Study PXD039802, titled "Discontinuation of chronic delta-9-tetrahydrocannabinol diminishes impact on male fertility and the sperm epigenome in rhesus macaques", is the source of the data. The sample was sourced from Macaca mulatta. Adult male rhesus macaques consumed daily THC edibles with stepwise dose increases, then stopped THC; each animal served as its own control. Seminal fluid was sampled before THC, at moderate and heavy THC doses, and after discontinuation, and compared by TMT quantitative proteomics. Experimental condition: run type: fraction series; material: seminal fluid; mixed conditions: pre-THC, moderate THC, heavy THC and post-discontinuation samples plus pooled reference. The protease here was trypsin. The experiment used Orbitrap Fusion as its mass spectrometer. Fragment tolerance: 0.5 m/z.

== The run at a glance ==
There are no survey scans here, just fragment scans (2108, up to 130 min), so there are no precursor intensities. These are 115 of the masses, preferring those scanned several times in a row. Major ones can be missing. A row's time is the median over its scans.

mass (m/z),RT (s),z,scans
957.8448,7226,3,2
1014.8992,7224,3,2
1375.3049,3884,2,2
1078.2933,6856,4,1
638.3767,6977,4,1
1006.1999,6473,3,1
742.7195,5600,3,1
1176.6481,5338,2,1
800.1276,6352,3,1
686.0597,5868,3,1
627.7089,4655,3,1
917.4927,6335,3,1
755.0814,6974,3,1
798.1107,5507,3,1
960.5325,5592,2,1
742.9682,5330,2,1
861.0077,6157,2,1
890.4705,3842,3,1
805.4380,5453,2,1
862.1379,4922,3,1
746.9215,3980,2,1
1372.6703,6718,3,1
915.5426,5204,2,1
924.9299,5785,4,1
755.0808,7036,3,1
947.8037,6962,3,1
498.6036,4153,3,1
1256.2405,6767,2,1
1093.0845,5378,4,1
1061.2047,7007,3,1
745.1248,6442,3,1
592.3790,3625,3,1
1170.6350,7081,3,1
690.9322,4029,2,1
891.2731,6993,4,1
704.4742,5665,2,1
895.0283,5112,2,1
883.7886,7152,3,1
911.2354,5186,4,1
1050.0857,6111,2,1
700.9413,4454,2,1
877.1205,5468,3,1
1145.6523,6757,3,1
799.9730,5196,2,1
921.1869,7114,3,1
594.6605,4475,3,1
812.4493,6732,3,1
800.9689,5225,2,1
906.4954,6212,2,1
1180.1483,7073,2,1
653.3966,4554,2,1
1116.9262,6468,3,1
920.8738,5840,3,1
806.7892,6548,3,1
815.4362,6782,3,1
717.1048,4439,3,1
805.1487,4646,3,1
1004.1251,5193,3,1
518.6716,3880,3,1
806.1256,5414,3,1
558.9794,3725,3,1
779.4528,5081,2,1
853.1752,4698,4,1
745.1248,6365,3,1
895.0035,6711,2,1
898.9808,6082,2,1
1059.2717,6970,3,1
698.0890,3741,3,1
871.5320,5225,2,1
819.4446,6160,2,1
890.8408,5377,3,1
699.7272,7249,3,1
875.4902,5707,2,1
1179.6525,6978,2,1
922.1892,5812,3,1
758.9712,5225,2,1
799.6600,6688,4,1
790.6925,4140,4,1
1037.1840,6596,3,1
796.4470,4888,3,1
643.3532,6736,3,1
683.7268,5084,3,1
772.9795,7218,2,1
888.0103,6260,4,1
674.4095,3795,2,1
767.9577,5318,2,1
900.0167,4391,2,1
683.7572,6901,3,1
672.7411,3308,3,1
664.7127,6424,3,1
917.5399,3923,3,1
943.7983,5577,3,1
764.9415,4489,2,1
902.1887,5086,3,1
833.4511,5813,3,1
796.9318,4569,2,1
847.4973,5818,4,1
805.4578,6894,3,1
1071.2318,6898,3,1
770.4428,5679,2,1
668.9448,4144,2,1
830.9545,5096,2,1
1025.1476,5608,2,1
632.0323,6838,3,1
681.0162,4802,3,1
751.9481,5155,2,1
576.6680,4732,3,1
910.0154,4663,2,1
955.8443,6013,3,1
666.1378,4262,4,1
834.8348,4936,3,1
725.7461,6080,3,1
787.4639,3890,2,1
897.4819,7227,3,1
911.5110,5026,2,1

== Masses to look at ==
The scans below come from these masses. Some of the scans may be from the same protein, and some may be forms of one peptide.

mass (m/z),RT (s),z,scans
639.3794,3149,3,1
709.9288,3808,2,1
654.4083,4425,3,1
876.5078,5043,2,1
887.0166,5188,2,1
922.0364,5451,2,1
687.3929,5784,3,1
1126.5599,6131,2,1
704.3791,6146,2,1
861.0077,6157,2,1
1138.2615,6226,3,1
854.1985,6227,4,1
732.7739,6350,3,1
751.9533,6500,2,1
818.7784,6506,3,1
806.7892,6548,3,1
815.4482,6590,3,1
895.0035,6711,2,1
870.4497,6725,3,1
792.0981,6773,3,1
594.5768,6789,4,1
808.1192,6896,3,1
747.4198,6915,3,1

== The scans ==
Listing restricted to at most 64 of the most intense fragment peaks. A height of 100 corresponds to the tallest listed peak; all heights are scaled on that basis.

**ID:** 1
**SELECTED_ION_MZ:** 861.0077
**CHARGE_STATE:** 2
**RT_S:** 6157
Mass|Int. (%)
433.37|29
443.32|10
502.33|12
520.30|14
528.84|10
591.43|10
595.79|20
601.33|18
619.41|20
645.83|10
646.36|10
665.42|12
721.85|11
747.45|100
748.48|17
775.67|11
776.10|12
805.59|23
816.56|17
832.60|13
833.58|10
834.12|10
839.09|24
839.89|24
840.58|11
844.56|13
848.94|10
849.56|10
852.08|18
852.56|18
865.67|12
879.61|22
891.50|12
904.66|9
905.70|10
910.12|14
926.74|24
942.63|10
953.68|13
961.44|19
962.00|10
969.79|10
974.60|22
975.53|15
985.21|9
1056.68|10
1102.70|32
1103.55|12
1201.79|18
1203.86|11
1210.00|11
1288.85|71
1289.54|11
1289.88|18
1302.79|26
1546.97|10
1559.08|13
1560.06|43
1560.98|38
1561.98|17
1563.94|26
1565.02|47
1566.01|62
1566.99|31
Assignment: (+304.21)-QSVQIPVFVMIR 99%
Source protein: Copper homeostasis protein cutC homolog (CUTC, H9EMJ1)
Interpreted peaks: y5 = 665.42, y8 = 974.60, y9 = 1102.70, y10 = 1201.79, y11 = 1288.85, b1 = 433.37, b2 = 520.30, b3 = 619.41, b4 = 747.45, b7 = 1056.68, b8 = 1203.86, b9 = 1302.79, b11 = 1546.97, y7-NH3 = 844.56, b2-H2O = 502.33, a3 = 591.43, a5 = 832.60, b3-H2O or y10²⁺ = 601.33, prec-H2O²⁺ = 852.08, b4+i = 748.48, y8+i = 975.53, y9+i = 1103.55

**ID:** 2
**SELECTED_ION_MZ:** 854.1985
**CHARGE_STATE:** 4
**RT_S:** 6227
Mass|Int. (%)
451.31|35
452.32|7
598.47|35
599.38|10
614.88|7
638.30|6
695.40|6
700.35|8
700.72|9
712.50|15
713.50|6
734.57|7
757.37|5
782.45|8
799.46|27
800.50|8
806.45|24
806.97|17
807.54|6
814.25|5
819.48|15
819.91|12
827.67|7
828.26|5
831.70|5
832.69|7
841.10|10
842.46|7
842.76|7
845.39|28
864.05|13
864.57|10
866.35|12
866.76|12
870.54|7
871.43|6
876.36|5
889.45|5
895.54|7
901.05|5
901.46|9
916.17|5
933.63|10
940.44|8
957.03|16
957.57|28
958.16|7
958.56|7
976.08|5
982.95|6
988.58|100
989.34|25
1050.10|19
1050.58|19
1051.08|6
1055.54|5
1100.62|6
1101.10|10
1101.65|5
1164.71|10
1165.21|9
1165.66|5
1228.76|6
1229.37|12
Assignment: (+304.21)-NFNK(+304.21)DGDLVDWWTQQSASNFK(+304.21) selected as M+1 80% or other 20%
Source protein: Neprilysin (MME, F7H3Y6), if the peptide is right
Interpreted peaks: y1 = 451.31, y2 = 598.47, y3 = 712.50, y4 = 799.46, y5 = 870.54, y6 = 957.57, y12²⁺ = 901.46, b7²⁺ = 700.35, b9²⁺ = 806.45, b10²⁺ = 864.05, b11²⁺ = 957.03, b12²⁺ = 1050.10, b13²⁺ = 1100.62, b14²⁺ = 1164.71, b15²⁺ = 1228.76, y3-NH3 = 695.40, y4-NH3 = 782.45, y1+i = 452.32, y2+i = 599.38, y3+i = 713.50, y4+i = 800.50

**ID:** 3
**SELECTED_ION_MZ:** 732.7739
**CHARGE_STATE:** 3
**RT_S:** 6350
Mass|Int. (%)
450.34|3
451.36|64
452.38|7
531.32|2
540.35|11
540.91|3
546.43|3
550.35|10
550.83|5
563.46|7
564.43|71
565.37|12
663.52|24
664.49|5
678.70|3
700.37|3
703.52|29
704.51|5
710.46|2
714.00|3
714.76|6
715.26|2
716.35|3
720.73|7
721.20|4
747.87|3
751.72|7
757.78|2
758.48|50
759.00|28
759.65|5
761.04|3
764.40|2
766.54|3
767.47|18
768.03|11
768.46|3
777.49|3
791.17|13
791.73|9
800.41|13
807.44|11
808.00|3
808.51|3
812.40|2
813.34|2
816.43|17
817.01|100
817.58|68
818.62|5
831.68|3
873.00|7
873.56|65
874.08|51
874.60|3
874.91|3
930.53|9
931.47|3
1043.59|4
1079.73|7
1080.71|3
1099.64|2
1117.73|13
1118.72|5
Assignment: (+304.21)-VLSVPESTPFTAVLK(+304.21) 80% or other 20%
Source protein: Ubiquitin-fold modifier 1 (UFM1, F6VE95), if the peptide is right
Interpreted peaks: y1 = 451.36, y2 = 564.43, y3 = 663.52, y7 = 1079.73, y7²⁺ = 540.35, b4 = 703.52, b5 = 800.41, b8 = 1117.73, b12²⁺ = 767.47, b13²⁺ = 817.01, b14²⁺ = 873.56, y2-H2O = 546.43, b8-H2O = 1099.64, b8-H2O²⁺ = 550.35, b12-H2O²⁺ = 758.48, y1+i = 452.38, y2+i = 565.37, y3+i = 664.49, b4+i = 704.51, y7+i = 1080.71, b8+i = 1118.72

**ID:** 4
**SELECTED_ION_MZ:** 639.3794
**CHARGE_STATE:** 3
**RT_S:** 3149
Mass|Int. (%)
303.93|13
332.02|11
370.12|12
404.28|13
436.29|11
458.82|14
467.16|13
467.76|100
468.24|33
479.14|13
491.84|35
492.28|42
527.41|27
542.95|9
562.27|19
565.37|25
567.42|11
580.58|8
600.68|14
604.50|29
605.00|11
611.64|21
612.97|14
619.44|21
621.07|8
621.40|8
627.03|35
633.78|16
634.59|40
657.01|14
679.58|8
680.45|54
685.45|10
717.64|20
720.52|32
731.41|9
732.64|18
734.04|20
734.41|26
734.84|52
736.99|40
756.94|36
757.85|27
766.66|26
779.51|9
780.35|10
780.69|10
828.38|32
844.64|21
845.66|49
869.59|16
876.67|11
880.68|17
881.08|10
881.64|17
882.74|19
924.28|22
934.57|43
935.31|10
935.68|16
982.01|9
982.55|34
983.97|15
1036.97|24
Assignment: (+304.21)-VSILQHPASNNK(+304.21) 99%
Source protein: Ig-like domain-containing protein (LOC717432, A0A5F8A179)
Interpreted peaks: y2 = 565.37, y3 = 679.58, y4 = 766.66, y6 = 934.57, y6²⁺ = 467.76, y8²⁺ = 600.68, y9²⁺ = 657.01, y11²⁺ = 756.94, b1 = 404.28, b3 = 604.50, b4 = 717.64, b5 = 845.66, b6 = 982.55, b6²⁺ = 492.28, b9²⁺ = 619.44, prec-H2O³⁺ = 633.78

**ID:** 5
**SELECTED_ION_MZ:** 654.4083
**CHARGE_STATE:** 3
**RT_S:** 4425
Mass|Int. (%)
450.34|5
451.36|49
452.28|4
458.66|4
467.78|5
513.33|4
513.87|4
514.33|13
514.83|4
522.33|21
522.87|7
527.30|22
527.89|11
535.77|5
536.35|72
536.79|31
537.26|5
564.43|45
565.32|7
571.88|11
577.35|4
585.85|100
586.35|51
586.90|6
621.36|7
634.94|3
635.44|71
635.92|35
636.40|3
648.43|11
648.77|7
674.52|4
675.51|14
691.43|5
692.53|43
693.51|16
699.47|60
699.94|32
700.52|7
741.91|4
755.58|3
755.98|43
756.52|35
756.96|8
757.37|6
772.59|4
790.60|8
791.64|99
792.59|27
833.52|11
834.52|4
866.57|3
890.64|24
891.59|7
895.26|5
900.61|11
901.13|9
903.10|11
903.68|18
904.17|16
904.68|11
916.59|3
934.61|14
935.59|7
Assignment: (+304.21)-LSSLQTHVVQLK(+304.21) 99%
Source protein: Ig-like domain-containing protein (LOC717432, A0A5F8A179)
Interpreted peaks: y1 = 451.36, y3 = 692.53, y4 = 791.64, y5 = 890.64, y6²⁺ = 514.33, y11²⁺ = 772.59, b5 = 833.52, b6 = 934.61, b6²⁺ = 467.78, b7²⁺ = 536.35, b8²⁺ = 585.85, b9²⁺ = 635.44, b10²⁺ = 699.47, b11²⁺ = 755.98, y3-H2O = 674.52, y3-NH3 = 675.51, b6-H2O = 916.59, b7-H2O²⁺ = 527.30, y2 or a3 = 564.43, prec-H2O³⁺ = 648.43, y1+i = 452.28, y3+i = 693.51, y4+i = 792.59, b5+i = 834.52, y5+i = 891.59, b6+i = 935.59

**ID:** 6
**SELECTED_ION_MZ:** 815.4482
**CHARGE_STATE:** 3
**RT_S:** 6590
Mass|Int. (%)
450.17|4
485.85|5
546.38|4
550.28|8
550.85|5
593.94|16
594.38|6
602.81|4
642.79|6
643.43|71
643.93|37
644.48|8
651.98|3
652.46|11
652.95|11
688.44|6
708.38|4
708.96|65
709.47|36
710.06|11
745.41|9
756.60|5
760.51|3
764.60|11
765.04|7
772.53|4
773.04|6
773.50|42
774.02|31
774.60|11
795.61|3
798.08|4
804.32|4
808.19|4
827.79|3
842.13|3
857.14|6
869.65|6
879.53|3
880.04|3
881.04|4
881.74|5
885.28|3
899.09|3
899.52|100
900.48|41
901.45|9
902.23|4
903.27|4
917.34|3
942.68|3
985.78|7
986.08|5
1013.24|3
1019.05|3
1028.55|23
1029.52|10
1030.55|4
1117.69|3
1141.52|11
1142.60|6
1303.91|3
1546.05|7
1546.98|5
Assignment: (+304.21)-AVAPLLTFSVLEPGGPGGC(+57.02)AAR 99%
Source protein: N-acetylglucosamine-1-phosphodiester alpha-N-acetylglucosaminidase (NAGPA, A0A5F7ZSJ8)
Interpreted peaks: y7 = 688.44, y8 = 745.41, y10 = 899.52, y11 = 1028.55, y12 = 1141.52, y20²⁺ = 985.78, b3 = 546.38, b4 = 643.43, b5 = 756.60, b6 = 869.65, b8 = 1117.69, b10 = 1303.91, b10²⁺ = 652.46, b11²⁺ = 708.96, b12 = 1546.05, b12²⁺ = 773.50, b12-H2O²⁺ = 764.60, a7 = 942.68, y10+i = 900.48, y11+i = 1029.52, y12+i = 1142.60, b12+i = 1546.98

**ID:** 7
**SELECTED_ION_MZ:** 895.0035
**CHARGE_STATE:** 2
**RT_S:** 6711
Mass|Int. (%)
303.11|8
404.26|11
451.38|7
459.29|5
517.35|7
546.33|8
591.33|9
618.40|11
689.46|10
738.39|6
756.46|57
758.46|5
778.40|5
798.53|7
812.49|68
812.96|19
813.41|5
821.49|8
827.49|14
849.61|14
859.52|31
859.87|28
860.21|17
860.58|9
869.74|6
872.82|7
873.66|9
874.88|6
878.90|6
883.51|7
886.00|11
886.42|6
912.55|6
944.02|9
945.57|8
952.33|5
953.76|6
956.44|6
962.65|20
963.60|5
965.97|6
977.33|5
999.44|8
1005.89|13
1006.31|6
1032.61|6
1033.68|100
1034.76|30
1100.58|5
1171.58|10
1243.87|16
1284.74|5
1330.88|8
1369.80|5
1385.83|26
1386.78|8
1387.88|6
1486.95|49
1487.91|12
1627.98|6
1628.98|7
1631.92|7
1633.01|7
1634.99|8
Assignment: (+304.21)-VTLAC(+57.02)LAPLSGVHF 99%
Source protein: Alpha-1-B glycoprotein (A1BG, F7FJQ0)
Interpreted peaks: y2 = 303.11, y4 = 459.29, y5 = 546.33, y7 = 756.46, y8 = 827.49, y10 = 1100.58, y11 = 1171.58, y12 = 1284.74, y13 = 1385.83, b1 = 404.26, b3 = 618.40, b4 = 689.46, b5 = 849.61, b6 = 962.65, b7 = 1033.68, b9 = 1243.87, b10 = 1330.88, b11 = 1387.88, b12 = 1486.95, b13²⁺ = 812.49, y7-H2O = 738.39, b6-NH3 = 945.57, b11-H2O = 1369.80, a5 = 821.49, prec-H2O²⁺ = 886.00, b6+i = 963.60, b7+i = 1034.76, y13+i = 1386.78, b12+i = 1487.91

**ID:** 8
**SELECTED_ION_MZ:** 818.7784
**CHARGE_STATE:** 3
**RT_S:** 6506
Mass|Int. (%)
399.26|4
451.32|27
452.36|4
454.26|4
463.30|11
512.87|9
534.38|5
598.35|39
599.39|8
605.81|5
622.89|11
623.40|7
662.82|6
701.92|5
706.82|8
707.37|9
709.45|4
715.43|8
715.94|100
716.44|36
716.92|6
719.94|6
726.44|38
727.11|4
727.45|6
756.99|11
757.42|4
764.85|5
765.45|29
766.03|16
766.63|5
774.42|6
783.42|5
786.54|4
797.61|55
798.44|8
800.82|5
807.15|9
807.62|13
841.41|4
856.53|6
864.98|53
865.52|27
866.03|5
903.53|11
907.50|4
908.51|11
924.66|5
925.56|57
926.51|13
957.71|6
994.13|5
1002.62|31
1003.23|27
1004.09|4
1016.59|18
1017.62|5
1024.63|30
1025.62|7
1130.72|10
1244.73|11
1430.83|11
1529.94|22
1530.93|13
Assignment: (+304.21)-LDLQEINNWVQAQM(+15.99)K(+304.21) 99%
Source protein: Serpin family F member 1 (SERPINF1, F6ZGR2)
Interpreted peaks: y1 = 451.32, y2 = 598.35, y3 = 726.44, y4 = 797.61, y4²⁺ = 399.26, y5 = 925.56, y5²⁺ = 463.30, y6 = 1024.63, y6²⁺ = 512.87, y7²⁺ = 605.81, y8²⁺ = 662.82, y9²⁺ = 719.94, b4 = 774.42, b5 = 903.53, b6 = 1016.59, b7 = 1130.72, b8 = 1244.73, b8²⁺ = 622.89, b9 = 1430.83, b9²⁺ = 715.94, b10 = 1529.94, b10²⁺ = 765.45, b12²⁺ = 864.98, b14²⁺ = 1002.62, y3-NH3 = 709.45, y5-H2O = 907.50, y5-NH3 = 908.51, y1+i = 452.36, y2+i = 599.39, y4+i = 798.44, y5+i = 926.51, b6+i = 1017.62, y6+i = 1025.62, b10+i = 1530.93

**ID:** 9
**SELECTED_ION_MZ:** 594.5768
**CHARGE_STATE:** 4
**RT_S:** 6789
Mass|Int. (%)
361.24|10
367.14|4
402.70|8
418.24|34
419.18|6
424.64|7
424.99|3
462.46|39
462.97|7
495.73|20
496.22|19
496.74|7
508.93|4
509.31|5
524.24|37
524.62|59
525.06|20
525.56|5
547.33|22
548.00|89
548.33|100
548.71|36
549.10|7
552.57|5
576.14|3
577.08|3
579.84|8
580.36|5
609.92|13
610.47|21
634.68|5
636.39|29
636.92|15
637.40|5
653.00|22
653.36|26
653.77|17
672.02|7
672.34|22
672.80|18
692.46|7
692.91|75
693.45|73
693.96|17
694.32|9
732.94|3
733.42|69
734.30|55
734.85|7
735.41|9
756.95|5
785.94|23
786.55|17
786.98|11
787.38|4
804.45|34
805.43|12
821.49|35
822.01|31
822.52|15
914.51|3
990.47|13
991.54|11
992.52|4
Assignment: (+304.21)-K(+304.21)YEELLWAWEGWR selected as M+1 99%
Source protein: Angiotensin-converting enzyme (ACE, A0A1D5R9B8)
Interpreted peaks: y2 = 361.24, y3 = 418.24, y4 = 547.33, y5 = 733.42, y6 = 804.45, y6²⁺ = 402.70, y7 = 990.47, y7²⁺ = 495.73, y8²⁺ = 552.57, b4²⁺ = 579.84, b5²⁺ = 636.39, b6²⁺ = 692.91, b7²⁺ = 785.94, b8²⁺ = 821.49, b9²⁺ = 914.51, y3+i = 419.18, y6+i = 805.43

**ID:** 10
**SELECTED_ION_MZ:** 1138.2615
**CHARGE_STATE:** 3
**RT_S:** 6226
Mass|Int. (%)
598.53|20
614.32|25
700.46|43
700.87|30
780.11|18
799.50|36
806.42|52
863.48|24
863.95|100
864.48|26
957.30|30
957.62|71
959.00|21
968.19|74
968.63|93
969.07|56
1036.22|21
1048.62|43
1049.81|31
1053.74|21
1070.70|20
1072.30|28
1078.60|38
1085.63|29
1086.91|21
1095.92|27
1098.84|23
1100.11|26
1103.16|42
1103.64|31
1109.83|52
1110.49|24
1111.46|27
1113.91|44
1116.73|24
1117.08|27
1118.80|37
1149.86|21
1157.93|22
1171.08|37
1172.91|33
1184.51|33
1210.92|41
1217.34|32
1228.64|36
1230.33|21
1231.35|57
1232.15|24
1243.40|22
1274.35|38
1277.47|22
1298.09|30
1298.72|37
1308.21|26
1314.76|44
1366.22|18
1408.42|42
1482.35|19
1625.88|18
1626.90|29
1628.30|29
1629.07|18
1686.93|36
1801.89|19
Assignment: (+304.21)-NFNK(+304.21)DGDLVDWWTQQSASNFK(+304.21) 99%
Source protein: Neprilysin (MME, F7H3Y6)
Interpreted peaks: y2 = 598.53, y4 = 799.50, y6 = 957.62, y7 = 1085.63, y9 = 1314.76, y11 = 1686.93, y12 = 1801.89, b5²⁺ = 614.32, b7²⁺ = 700.46, b9²⁺ = 806.42, b10²⁺ = 863.95, b11²⁺ = 957.30, b15²⁺ = 1228.64, b19²⁺ = 1408.42

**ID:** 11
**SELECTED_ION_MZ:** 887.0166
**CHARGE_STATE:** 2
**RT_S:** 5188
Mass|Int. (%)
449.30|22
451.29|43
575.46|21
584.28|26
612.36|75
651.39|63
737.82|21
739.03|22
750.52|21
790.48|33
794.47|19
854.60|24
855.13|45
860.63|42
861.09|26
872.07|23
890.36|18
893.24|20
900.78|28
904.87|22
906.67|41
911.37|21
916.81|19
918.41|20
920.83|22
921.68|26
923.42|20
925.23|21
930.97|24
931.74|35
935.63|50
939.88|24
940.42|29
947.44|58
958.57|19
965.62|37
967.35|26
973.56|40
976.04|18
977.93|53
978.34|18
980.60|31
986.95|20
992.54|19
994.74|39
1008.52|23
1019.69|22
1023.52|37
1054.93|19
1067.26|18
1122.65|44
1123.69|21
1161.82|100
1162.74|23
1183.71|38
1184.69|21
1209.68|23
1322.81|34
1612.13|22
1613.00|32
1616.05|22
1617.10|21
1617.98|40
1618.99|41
Assignment: (+304.21)-GSYPWQVSLK(+304.21) 98%
Source protein: Ovochymase 2 (OVCH2, F7ARC4)
Interpreted peaks: y1 = 451.29, y3 = 651.39, y4 = 750.52, y7 = 1161.82, b2 = 449.30, b3 = 612.36, b6 = 1023.52, b7 = 1122.65, b8 = 1209.68, b9 = 1322.81, a3 = 584.28, b7+i = 1123.69, y7+i = 1162.74

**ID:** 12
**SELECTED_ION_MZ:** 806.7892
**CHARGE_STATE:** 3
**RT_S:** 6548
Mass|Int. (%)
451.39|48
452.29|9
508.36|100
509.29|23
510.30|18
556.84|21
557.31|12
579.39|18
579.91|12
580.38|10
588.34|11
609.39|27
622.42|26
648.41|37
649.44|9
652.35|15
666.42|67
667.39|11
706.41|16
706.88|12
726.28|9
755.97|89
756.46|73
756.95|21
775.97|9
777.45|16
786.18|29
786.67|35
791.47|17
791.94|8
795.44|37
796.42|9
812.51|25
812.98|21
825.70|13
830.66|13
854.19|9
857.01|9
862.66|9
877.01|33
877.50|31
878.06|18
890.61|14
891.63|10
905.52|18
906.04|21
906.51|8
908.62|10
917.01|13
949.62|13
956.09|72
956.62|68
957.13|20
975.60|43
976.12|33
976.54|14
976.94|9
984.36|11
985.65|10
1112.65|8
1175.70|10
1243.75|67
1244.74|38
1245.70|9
Assignment: (+304.21)-ALYPSIYMPAVLEGTGK(+304.21) 99%
Source protein: Hyaluronidase (HYAL1, F7GHW3)
Interpreted peaks: y1 = 451.39, y2 = 508.36, y3 = 609.39, y4 = 666.42, y5 = 795.44, y6 = 908.62, y9 = 1175.70, y9²⁺ = 588.34, y12²⁺ = 791.94, b3 = 652.35, b6 = 949.62, b7 = 1112.65, b8 = 1243.75, b8²⁺ = 622.42, b10²⁺ = 706.41, b11²⁺ = 755.97, b12²⁺ = 812.51, b13²⁺ = 877.01, b14²⁺ = 905.52, b15²⁺ = 956.09, y4-H2O = 648.41, y5-H2O = 777.45, b16-H2O²⁺ = 975.60, y1+i = 452.29, y2+i = 509.29, y4+i = 667.39, y5+i = 796.42, b8+i = 1244.74

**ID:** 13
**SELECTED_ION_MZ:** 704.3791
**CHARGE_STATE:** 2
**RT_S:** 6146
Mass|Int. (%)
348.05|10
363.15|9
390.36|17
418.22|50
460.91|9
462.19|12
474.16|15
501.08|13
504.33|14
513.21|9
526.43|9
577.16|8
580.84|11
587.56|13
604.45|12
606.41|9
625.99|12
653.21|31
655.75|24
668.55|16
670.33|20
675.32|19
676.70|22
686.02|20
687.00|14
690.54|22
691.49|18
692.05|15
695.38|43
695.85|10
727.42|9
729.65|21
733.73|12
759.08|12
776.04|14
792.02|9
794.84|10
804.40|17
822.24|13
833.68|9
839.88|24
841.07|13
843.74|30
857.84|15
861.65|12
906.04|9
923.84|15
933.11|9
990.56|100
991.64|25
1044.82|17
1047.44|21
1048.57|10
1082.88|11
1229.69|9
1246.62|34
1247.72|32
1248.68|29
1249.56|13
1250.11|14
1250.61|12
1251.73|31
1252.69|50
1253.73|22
Assignment: (+304.21)-LWAWEGWR 98%
Source protein: Angiotensin-converting enzyme (ACE, A0A1D5R9B8)
Interpreted peaks: y6 = 804.40, b2 = 604.45, b3 = 675.32, b4 = 861.65, b6 = 1047.44, a1 = 390.36, y3 or b1 = 418.22, y7 or b5 = 990.56, prec-H2O²⁺ = 695.38, b6+i = 1048.57

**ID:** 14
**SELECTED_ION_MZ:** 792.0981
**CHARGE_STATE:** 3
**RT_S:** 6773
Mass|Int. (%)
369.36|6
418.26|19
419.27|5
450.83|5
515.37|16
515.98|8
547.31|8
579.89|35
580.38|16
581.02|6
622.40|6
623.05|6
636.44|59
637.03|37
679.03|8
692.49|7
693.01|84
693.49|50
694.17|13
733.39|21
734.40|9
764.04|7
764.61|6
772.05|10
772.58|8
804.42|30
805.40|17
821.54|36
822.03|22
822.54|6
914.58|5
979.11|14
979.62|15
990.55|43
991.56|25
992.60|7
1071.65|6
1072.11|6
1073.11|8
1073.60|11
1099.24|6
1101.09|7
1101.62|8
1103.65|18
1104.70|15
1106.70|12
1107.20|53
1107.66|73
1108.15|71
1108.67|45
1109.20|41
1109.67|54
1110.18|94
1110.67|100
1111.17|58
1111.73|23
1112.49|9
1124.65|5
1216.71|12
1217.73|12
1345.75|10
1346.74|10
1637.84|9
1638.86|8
Assignment: (+304.21)-K(+304.21)YEELLWAWEGWR 99%
Source protein: Angiotensin-converting enzyme (ACE, A0A1D5R9B8)
Interpreted peaks: y3 = 418.26, y4 = 547.31, y5 = 733.39, y6 = 804.42, y7 = 990.55, y8 = 1103.65, y9 = 1216.71, y10 = 1345.75, y12 = 1637.84, b1²⁺ = 369.36, b2²⁺ = 450.83, b3²⁺ = 515.37, b4²⁺ = 579.89, b5²⁺ = 636.44, b6²⁺ = 693.01, b8²⁺ = 821.54, b9²⁺ = 914.58, b10²⁺ = 979.11, b12²⁺ = 1101.09, y3+i = 419.27, y5+i = 734.40, y6+i = 805.40, y7+i = 991.56, y8+i = 1104.70, y9+i = 1217.73, y10+i = 1346.74, y12+i = 1638.86

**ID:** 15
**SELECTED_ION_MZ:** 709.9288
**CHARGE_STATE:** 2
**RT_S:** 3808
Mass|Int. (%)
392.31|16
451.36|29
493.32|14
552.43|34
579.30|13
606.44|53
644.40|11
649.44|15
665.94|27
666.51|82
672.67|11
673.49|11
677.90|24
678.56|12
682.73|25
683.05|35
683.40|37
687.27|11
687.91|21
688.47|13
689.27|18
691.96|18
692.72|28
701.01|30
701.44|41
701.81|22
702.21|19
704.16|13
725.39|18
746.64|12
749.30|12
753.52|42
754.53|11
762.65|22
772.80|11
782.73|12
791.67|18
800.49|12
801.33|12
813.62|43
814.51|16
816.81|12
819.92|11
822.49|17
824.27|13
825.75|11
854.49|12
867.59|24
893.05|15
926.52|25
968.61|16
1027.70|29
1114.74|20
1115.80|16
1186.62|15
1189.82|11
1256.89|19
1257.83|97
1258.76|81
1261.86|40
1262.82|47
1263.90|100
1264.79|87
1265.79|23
Assignment: (+304.21)-STLFNTK(+304.21) 99%
Source protein: Zona pellucida binding protein 2 (ZPBP2, F7HBH2)
Interpreted peaks: y1 = 451.36, y2 = 552.43, y3 = 666.51, y4 = 813.62, y5 = 926.52, y6 = 1027.70, b1 = 392.31, b2 = 493.32, b3 = 606.44, b4 = 753.52, b5 = 867.59, b6 = 968.61, y3-NH3 = 649.44, prec-H2O²⁺ = 701.01, b4+i = 754.53, y4+i = 814.51

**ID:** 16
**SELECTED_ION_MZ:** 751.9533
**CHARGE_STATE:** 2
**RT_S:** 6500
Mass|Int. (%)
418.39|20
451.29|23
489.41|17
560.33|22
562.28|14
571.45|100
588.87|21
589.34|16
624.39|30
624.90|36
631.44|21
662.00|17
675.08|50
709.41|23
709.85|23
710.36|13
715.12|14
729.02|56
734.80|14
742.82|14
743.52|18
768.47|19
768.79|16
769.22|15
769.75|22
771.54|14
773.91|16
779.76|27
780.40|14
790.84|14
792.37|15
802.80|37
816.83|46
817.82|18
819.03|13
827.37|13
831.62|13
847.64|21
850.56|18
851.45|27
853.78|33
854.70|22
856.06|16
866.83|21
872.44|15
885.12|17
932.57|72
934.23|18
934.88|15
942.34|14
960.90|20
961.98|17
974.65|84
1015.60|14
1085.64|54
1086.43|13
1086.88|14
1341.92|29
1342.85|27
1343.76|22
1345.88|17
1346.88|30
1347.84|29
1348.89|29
Assignment: (+304.21)-LAAAWDALIVR 95%
Source protein: ADP-dependent glucokinase (ADPGK, F6UGS1)
Interpreted peaks: y5 = 571.45, y7 = 872.44, y10 = 1085.64, b1 = 418.39, b2 = 489.41, b3 = 560.33, b4 = 631.44, b6 = 932.57

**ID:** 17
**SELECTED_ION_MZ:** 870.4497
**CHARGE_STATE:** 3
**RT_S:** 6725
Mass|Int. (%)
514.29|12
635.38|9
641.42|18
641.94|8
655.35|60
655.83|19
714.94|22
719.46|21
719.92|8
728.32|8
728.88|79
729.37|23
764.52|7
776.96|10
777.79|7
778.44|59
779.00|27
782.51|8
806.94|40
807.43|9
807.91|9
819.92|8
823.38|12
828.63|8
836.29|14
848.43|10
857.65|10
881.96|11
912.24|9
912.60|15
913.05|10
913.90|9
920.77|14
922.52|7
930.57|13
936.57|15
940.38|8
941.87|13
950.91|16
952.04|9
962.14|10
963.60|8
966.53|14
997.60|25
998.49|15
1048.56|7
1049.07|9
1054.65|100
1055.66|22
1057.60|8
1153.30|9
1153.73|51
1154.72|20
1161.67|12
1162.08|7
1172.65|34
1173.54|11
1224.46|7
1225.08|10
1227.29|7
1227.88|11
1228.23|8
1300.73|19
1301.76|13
Assignment: (+304.21)-MAGAFQFDHFVGPIC(+57.02)LPELR 99%
Source protein: Ovochymase 2 (OVCH2, F7ARC4)
Interpreted peaks: y4 = 514.29, y8 = 997.60, y9 = 1054.65, y10 = 1153.73, y11 = 1300.73, y12²⁺ = 719.46, y13²⁺ = 776.96, b4 = 635.38, b5 = 782.51, b7 = 1057.60, b8 = 1172.65, b9²⁺ = 655.35, b10²⁺ = 728.88, b11²⁺ = 778.44, b12²⁺ = 806.94, b14²⁺ = 912.24, b16²⁺ = 1048.56, b18²⁺ = 1161.67, b5-H2O = 764.52, y8+i = 998.49, y9+i = 1055.66, y10+i = 1154.72, b8+i = 1173.54, y11+i = 1301.76

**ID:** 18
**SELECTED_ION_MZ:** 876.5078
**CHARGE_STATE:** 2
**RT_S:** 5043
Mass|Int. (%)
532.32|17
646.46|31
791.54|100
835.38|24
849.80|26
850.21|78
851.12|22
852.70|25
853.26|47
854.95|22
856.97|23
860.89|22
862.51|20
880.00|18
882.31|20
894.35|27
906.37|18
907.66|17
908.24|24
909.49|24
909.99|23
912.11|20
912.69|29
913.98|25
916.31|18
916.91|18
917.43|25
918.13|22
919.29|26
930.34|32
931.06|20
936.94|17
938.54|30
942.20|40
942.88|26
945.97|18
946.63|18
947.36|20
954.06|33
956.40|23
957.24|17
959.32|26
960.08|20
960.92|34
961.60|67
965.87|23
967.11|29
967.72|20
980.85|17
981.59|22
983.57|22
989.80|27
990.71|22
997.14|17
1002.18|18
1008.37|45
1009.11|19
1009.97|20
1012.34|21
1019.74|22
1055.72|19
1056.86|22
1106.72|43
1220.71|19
Assignment: (+304.21)-QVNPFAPGWK(+304.21) 65% or other 35%
Source protein: Zona pellucida binding protein 2 (ZPBP2, F7HBH2), if the peptide is right
Interpreted peaks: y4 = 791.54, y5 = 862.51, y7 = 1106.72, y8 = 1220.71, b2 = 532.32, b3 = 646.46, b6 = 961.60

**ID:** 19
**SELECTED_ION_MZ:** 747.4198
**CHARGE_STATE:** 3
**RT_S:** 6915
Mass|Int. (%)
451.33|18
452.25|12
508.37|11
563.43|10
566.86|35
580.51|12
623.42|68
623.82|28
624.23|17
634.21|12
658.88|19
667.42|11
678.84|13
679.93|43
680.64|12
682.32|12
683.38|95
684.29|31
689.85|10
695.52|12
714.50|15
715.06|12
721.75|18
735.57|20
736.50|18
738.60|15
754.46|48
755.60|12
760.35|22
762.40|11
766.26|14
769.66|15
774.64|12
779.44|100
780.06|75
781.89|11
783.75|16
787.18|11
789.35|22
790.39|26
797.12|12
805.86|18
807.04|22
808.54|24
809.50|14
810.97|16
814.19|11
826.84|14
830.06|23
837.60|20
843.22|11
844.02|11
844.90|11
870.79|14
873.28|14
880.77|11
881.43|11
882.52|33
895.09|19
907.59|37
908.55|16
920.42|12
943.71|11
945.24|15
Assignment: (+304.21)-NEIVFPAGILQAPFYTR 90%
Source protein: a variant or close relative of Neprilysin (MME, F7H3Y6)
Interpreted peaks: y5 = 683.38, y6 = 754.46, y7 = 882.52, y12²⁺ = 667.42, b5 = 907.59, b8²⁺ = 566.86, b9²⁺ = 623.42, b10²⁺ = 679.93, b12²⁺ = 779.44, y5+i = 684.29, y6+i = 755.60, b5+i = 908.55

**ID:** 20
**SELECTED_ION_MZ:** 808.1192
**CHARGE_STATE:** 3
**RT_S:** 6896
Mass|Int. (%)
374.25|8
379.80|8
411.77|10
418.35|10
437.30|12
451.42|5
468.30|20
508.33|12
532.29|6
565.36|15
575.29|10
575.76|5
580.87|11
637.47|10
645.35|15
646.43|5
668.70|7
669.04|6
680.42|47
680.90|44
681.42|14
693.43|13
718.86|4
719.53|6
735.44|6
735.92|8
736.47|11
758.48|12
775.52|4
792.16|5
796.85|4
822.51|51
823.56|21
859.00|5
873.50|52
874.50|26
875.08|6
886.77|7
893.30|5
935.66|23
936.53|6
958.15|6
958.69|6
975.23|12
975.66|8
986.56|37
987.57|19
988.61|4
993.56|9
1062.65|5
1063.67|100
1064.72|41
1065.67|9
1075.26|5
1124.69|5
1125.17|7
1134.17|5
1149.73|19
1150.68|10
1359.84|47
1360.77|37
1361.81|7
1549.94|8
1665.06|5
Assignment: (+304.21)-LFQELQPLYLN(+0.98)LHAYVR 99%
Source protein: Angiotensin-converting enzyme (ACE, A0A1D5R9B8)
Interpreted peaks: y3 = 437.30, y4 = 508.33, y5 = 645.35, y6 = 758.48, y6²⁺ = 379.80, y7 = 873.50, y8 = 986.56, y9 = 1149.73, y9²⁺ = 575.29, y11 = 1359.84, y11²⁺ = 680.42, y16³⁺ = 669.04, b1 = 418.35, b2 = 565.36, b3 = 693.43, b4 = 822.51, b4²⁺ = 411.77, b5 = 935.66, b5²⁺ = 468.30, b6 = 1063.67, b7²⁺ = 580.87, b8²⁺ = 637.47, b9²⁺ = 718.86, b10 = 1549.94, b10²⁺ = 775.52, b11 = 1665.06, b13²⁺ = 958.15, b14²⁺ = 993.56, b15²⁺ = 1075.26, b16²⁺ = 1124.69, y12-H2O²⁺ = 735.44, y5+i = 646.43, b4+i = 823.56, y7+i = 874.50, b5+i = 936.53, y8+i = 987.57, b6+i = 1064.72, y9+i = 1150.68, y11+i = 1360.77

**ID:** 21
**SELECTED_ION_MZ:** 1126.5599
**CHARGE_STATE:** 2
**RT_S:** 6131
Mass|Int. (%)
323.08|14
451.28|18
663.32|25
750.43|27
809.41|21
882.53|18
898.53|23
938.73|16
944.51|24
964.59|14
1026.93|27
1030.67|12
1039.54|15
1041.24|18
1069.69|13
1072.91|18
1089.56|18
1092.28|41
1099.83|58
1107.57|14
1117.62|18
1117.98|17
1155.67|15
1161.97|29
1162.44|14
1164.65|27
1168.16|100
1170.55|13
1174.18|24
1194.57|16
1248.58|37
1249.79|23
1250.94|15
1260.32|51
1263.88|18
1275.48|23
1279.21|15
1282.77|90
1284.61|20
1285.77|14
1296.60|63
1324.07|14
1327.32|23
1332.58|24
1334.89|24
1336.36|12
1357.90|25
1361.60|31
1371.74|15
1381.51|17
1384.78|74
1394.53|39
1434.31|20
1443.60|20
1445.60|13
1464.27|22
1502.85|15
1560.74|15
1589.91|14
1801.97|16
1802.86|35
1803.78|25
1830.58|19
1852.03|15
Assignment: (+304.21)-GMGLSMGTMIC(+57.02)GWDK(+304.21) 90%
Source protein: Proteasome subunit beta (PSMB5, G7MX33)
Interpreted peaks: y1 = 451.28, y4 = 809.41, y9 = 1371.74, y10 = 1502.85, y11 = 1589.91, b4 = 663.32, b5 = 750.43, b8 = 1039.54, b9 = 1170.55, b11 = 1443.60, b14 = 1801.97, prec-H2O²⁺ = 1117.62

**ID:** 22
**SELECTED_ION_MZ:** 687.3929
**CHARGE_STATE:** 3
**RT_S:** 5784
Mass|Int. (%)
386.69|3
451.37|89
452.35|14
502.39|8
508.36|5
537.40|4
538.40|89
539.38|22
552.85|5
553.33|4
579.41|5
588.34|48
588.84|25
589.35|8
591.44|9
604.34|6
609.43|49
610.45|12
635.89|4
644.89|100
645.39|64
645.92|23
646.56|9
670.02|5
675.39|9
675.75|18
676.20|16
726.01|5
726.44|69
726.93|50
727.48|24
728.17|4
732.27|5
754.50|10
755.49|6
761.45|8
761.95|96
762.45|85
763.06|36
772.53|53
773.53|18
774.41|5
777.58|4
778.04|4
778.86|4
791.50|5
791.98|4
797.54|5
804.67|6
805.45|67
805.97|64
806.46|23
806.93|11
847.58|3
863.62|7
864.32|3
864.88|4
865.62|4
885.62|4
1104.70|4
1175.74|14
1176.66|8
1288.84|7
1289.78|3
Assignment: (+304.21)-WLSINGEAIYASK(+304.21) 99%
Source protein: Tissue alpha-L-fucosidase (FUCA1, F6Z3H3)
Interpreted peaks: y1 = 451.37, y2 = 538.40, y3 = 609.43, y4 = 772.53, y5 = 885.62, b2 = 604.34, b4 = 804.67, b7 = 1104.70, b7²⁺ = 552.85, b8 = 1175.74, b8²⁺ = 588.34, b9 = 1288.84, b9²⁺ = 644.89, b10²⁺ = 726.44, b11²⁺ = 761.95, b12²⁺ = 805.45, y3-H2O = 591.44, y4-H2O = 754.50, b8-H2O²⁺ = 579.41, b9-H2O²⁺ = 635.89, y1+i = 452.35, y2+i = 539.38, y3+i = 610.45, y4+i = 773.53, b8+i = 1176.66, b9+i = 1289.78

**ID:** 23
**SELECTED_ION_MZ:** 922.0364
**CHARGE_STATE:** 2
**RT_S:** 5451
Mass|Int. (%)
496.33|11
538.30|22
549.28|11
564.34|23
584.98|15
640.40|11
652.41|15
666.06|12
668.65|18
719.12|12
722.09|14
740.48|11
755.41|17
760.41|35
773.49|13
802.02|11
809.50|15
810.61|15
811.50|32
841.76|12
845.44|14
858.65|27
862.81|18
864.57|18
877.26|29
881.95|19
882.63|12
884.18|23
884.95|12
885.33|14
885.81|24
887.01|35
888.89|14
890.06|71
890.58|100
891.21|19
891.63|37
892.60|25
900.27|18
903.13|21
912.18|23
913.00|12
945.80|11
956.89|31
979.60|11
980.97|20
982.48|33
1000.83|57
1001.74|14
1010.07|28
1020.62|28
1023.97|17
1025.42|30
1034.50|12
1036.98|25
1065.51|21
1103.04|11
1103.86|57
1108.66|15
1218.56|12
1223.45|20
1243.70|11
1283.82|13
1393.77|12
Assignment: (+304.21)-IMM(+15.99)LGIQGDLK(+304.21) 85% or (+304.21)-IM(+15.99)MLGIQGDLK(+304.21) 5%
Source protein: Tissue alpha-L-fucosidase (FUCA1, F6Z3H3)
Interpreted peaks, taking the likeliest candidate: y2 = 564.34, y5 = 864.57, y7 = 1034.50, b2 = 549.28, b4 = 809.50, b6 = 979.60

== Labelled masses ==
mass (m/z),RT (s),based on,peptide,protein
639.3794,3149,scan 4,(+304.21)-VSILQHPASNNK(+304.21),Ig-like domain-containing protein (A0A5F8A179)
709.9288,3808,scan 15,(+304.21)-STLFNTK(+304.21),ZPBP2
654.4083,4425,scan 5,(+304.21)-LSSLQTHVVQLK(+304.21),Ig-like domain-containing protein (A0A5F8A179)
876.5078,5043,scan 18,(+304.21)-QVNPFAPGWK(+304.21) (uncertain),"ZPBP2, if the peptide is right"
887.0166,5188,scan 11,(+304.21)-GSYPWQVSLK(+304.21),OVCH2
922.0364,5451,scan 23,(+304.21)-IMM(+15.99)LGIQGDLK(+304.21) (site uncertain),FUCA1
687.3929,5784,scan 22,(+304.21)-WLSINGEAIYASK(+304.21),FUCA1
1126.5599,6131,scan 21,(+304.21)-GMGLSMGTMIC(+57.02)GWDK(+304.21),PSMB5
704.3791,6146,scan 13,(+304.21)-LWAWEGWR,ACE
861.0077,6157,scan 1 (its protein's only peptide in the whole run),(+304.21)-QSVQIPVFVMIR,CUTC (rests on one peptide)
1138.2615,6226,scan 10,(+304.21)-NFNK(+304.21)DGDLVDWWTQQSASNFK(+304.21),MME
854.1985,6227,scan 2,(+304.21)-NFNK(+304.21)DGDLVDWWTQQSASNFK(+304.21) selected as M+1 (uncertain),"MME, if the peptide is right"
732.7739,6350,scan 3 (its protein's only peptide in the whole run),(+304.21)-VLSVPESTPFTAVLK(+304.21) (uncertain),"UFM1, if the peptide is right (rests on one peptide)"
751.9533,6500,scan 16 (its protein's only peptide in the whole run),(+304.21)-LAAAWDALIVR,ADPGK (rests on one peptide)
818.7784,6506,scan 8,(+304.21)-LDLQEINNWVQAQM(+15.99)K(+304.21),SERPINF1
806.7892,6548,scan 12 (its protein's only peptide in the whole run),(+304.21)-ALYPSIYMPAVLEGTGK(+304.21),HYAL1 (rests on one peptide)
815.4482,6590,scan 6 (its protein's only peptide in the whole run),(+304.21)-AVAPLLTFSVLEPGGPGGC(+57.02)AAR,NAGPA (rests on one peptide)
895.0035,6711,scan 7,(+304.21)-VTLAC(+57.02)LAPLSGVHF,A1BG
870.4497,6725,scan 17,(+304.21)-MAGAFQFDHFVGPIC(+57.02)LPELR,OVCH2
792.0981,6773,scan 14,(+304.21)-K(+304.21)YEELLWAWEGWR,ACE
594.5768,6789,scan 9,(+304.21)-K(+304.21)YEELLWAWEGWR selected as M+1,ACE
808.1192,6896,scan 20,(+304.21)-LFQELQPLYLN(+0.98)LHAYVR,ACE
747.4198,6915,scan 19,(+304.21)-NEIVFPAGILQAPFYTR,a variant or close relative of MME

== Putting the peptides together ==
- Scans 4 and 5: 2 peptides of Ig-like domain-containing protein (LOC717432, A0A5F8A179). These scans cover residues 302-313 and 366-377 of its 467 residues.
- Scans 9, 13, 14 and 20: 3 peptides of Angiotensin-converting enzyme (ACE, A0A1D5R9B8). These scans cover residues 780-792 and 842-858 of its 1307 residues.
- Scans 10 and 19: 2 peptides of Neprilysin (MME, F7H3Y6) or of its close relatives. Scan 2 may belong here too.
- Scans 11 and 17: 2 peptides of Ovochymase 2 (OVCH2, F7ARC4). These scans cover residues 61-70 and 148-167 of its 565 residues.
- Scans 22 and 23: 2 peptides of Tissue alpha-L-fucosidase (FUCA1, F6Z3H3). These scans cover residues 465-477 and 525-535 of its 570 residues.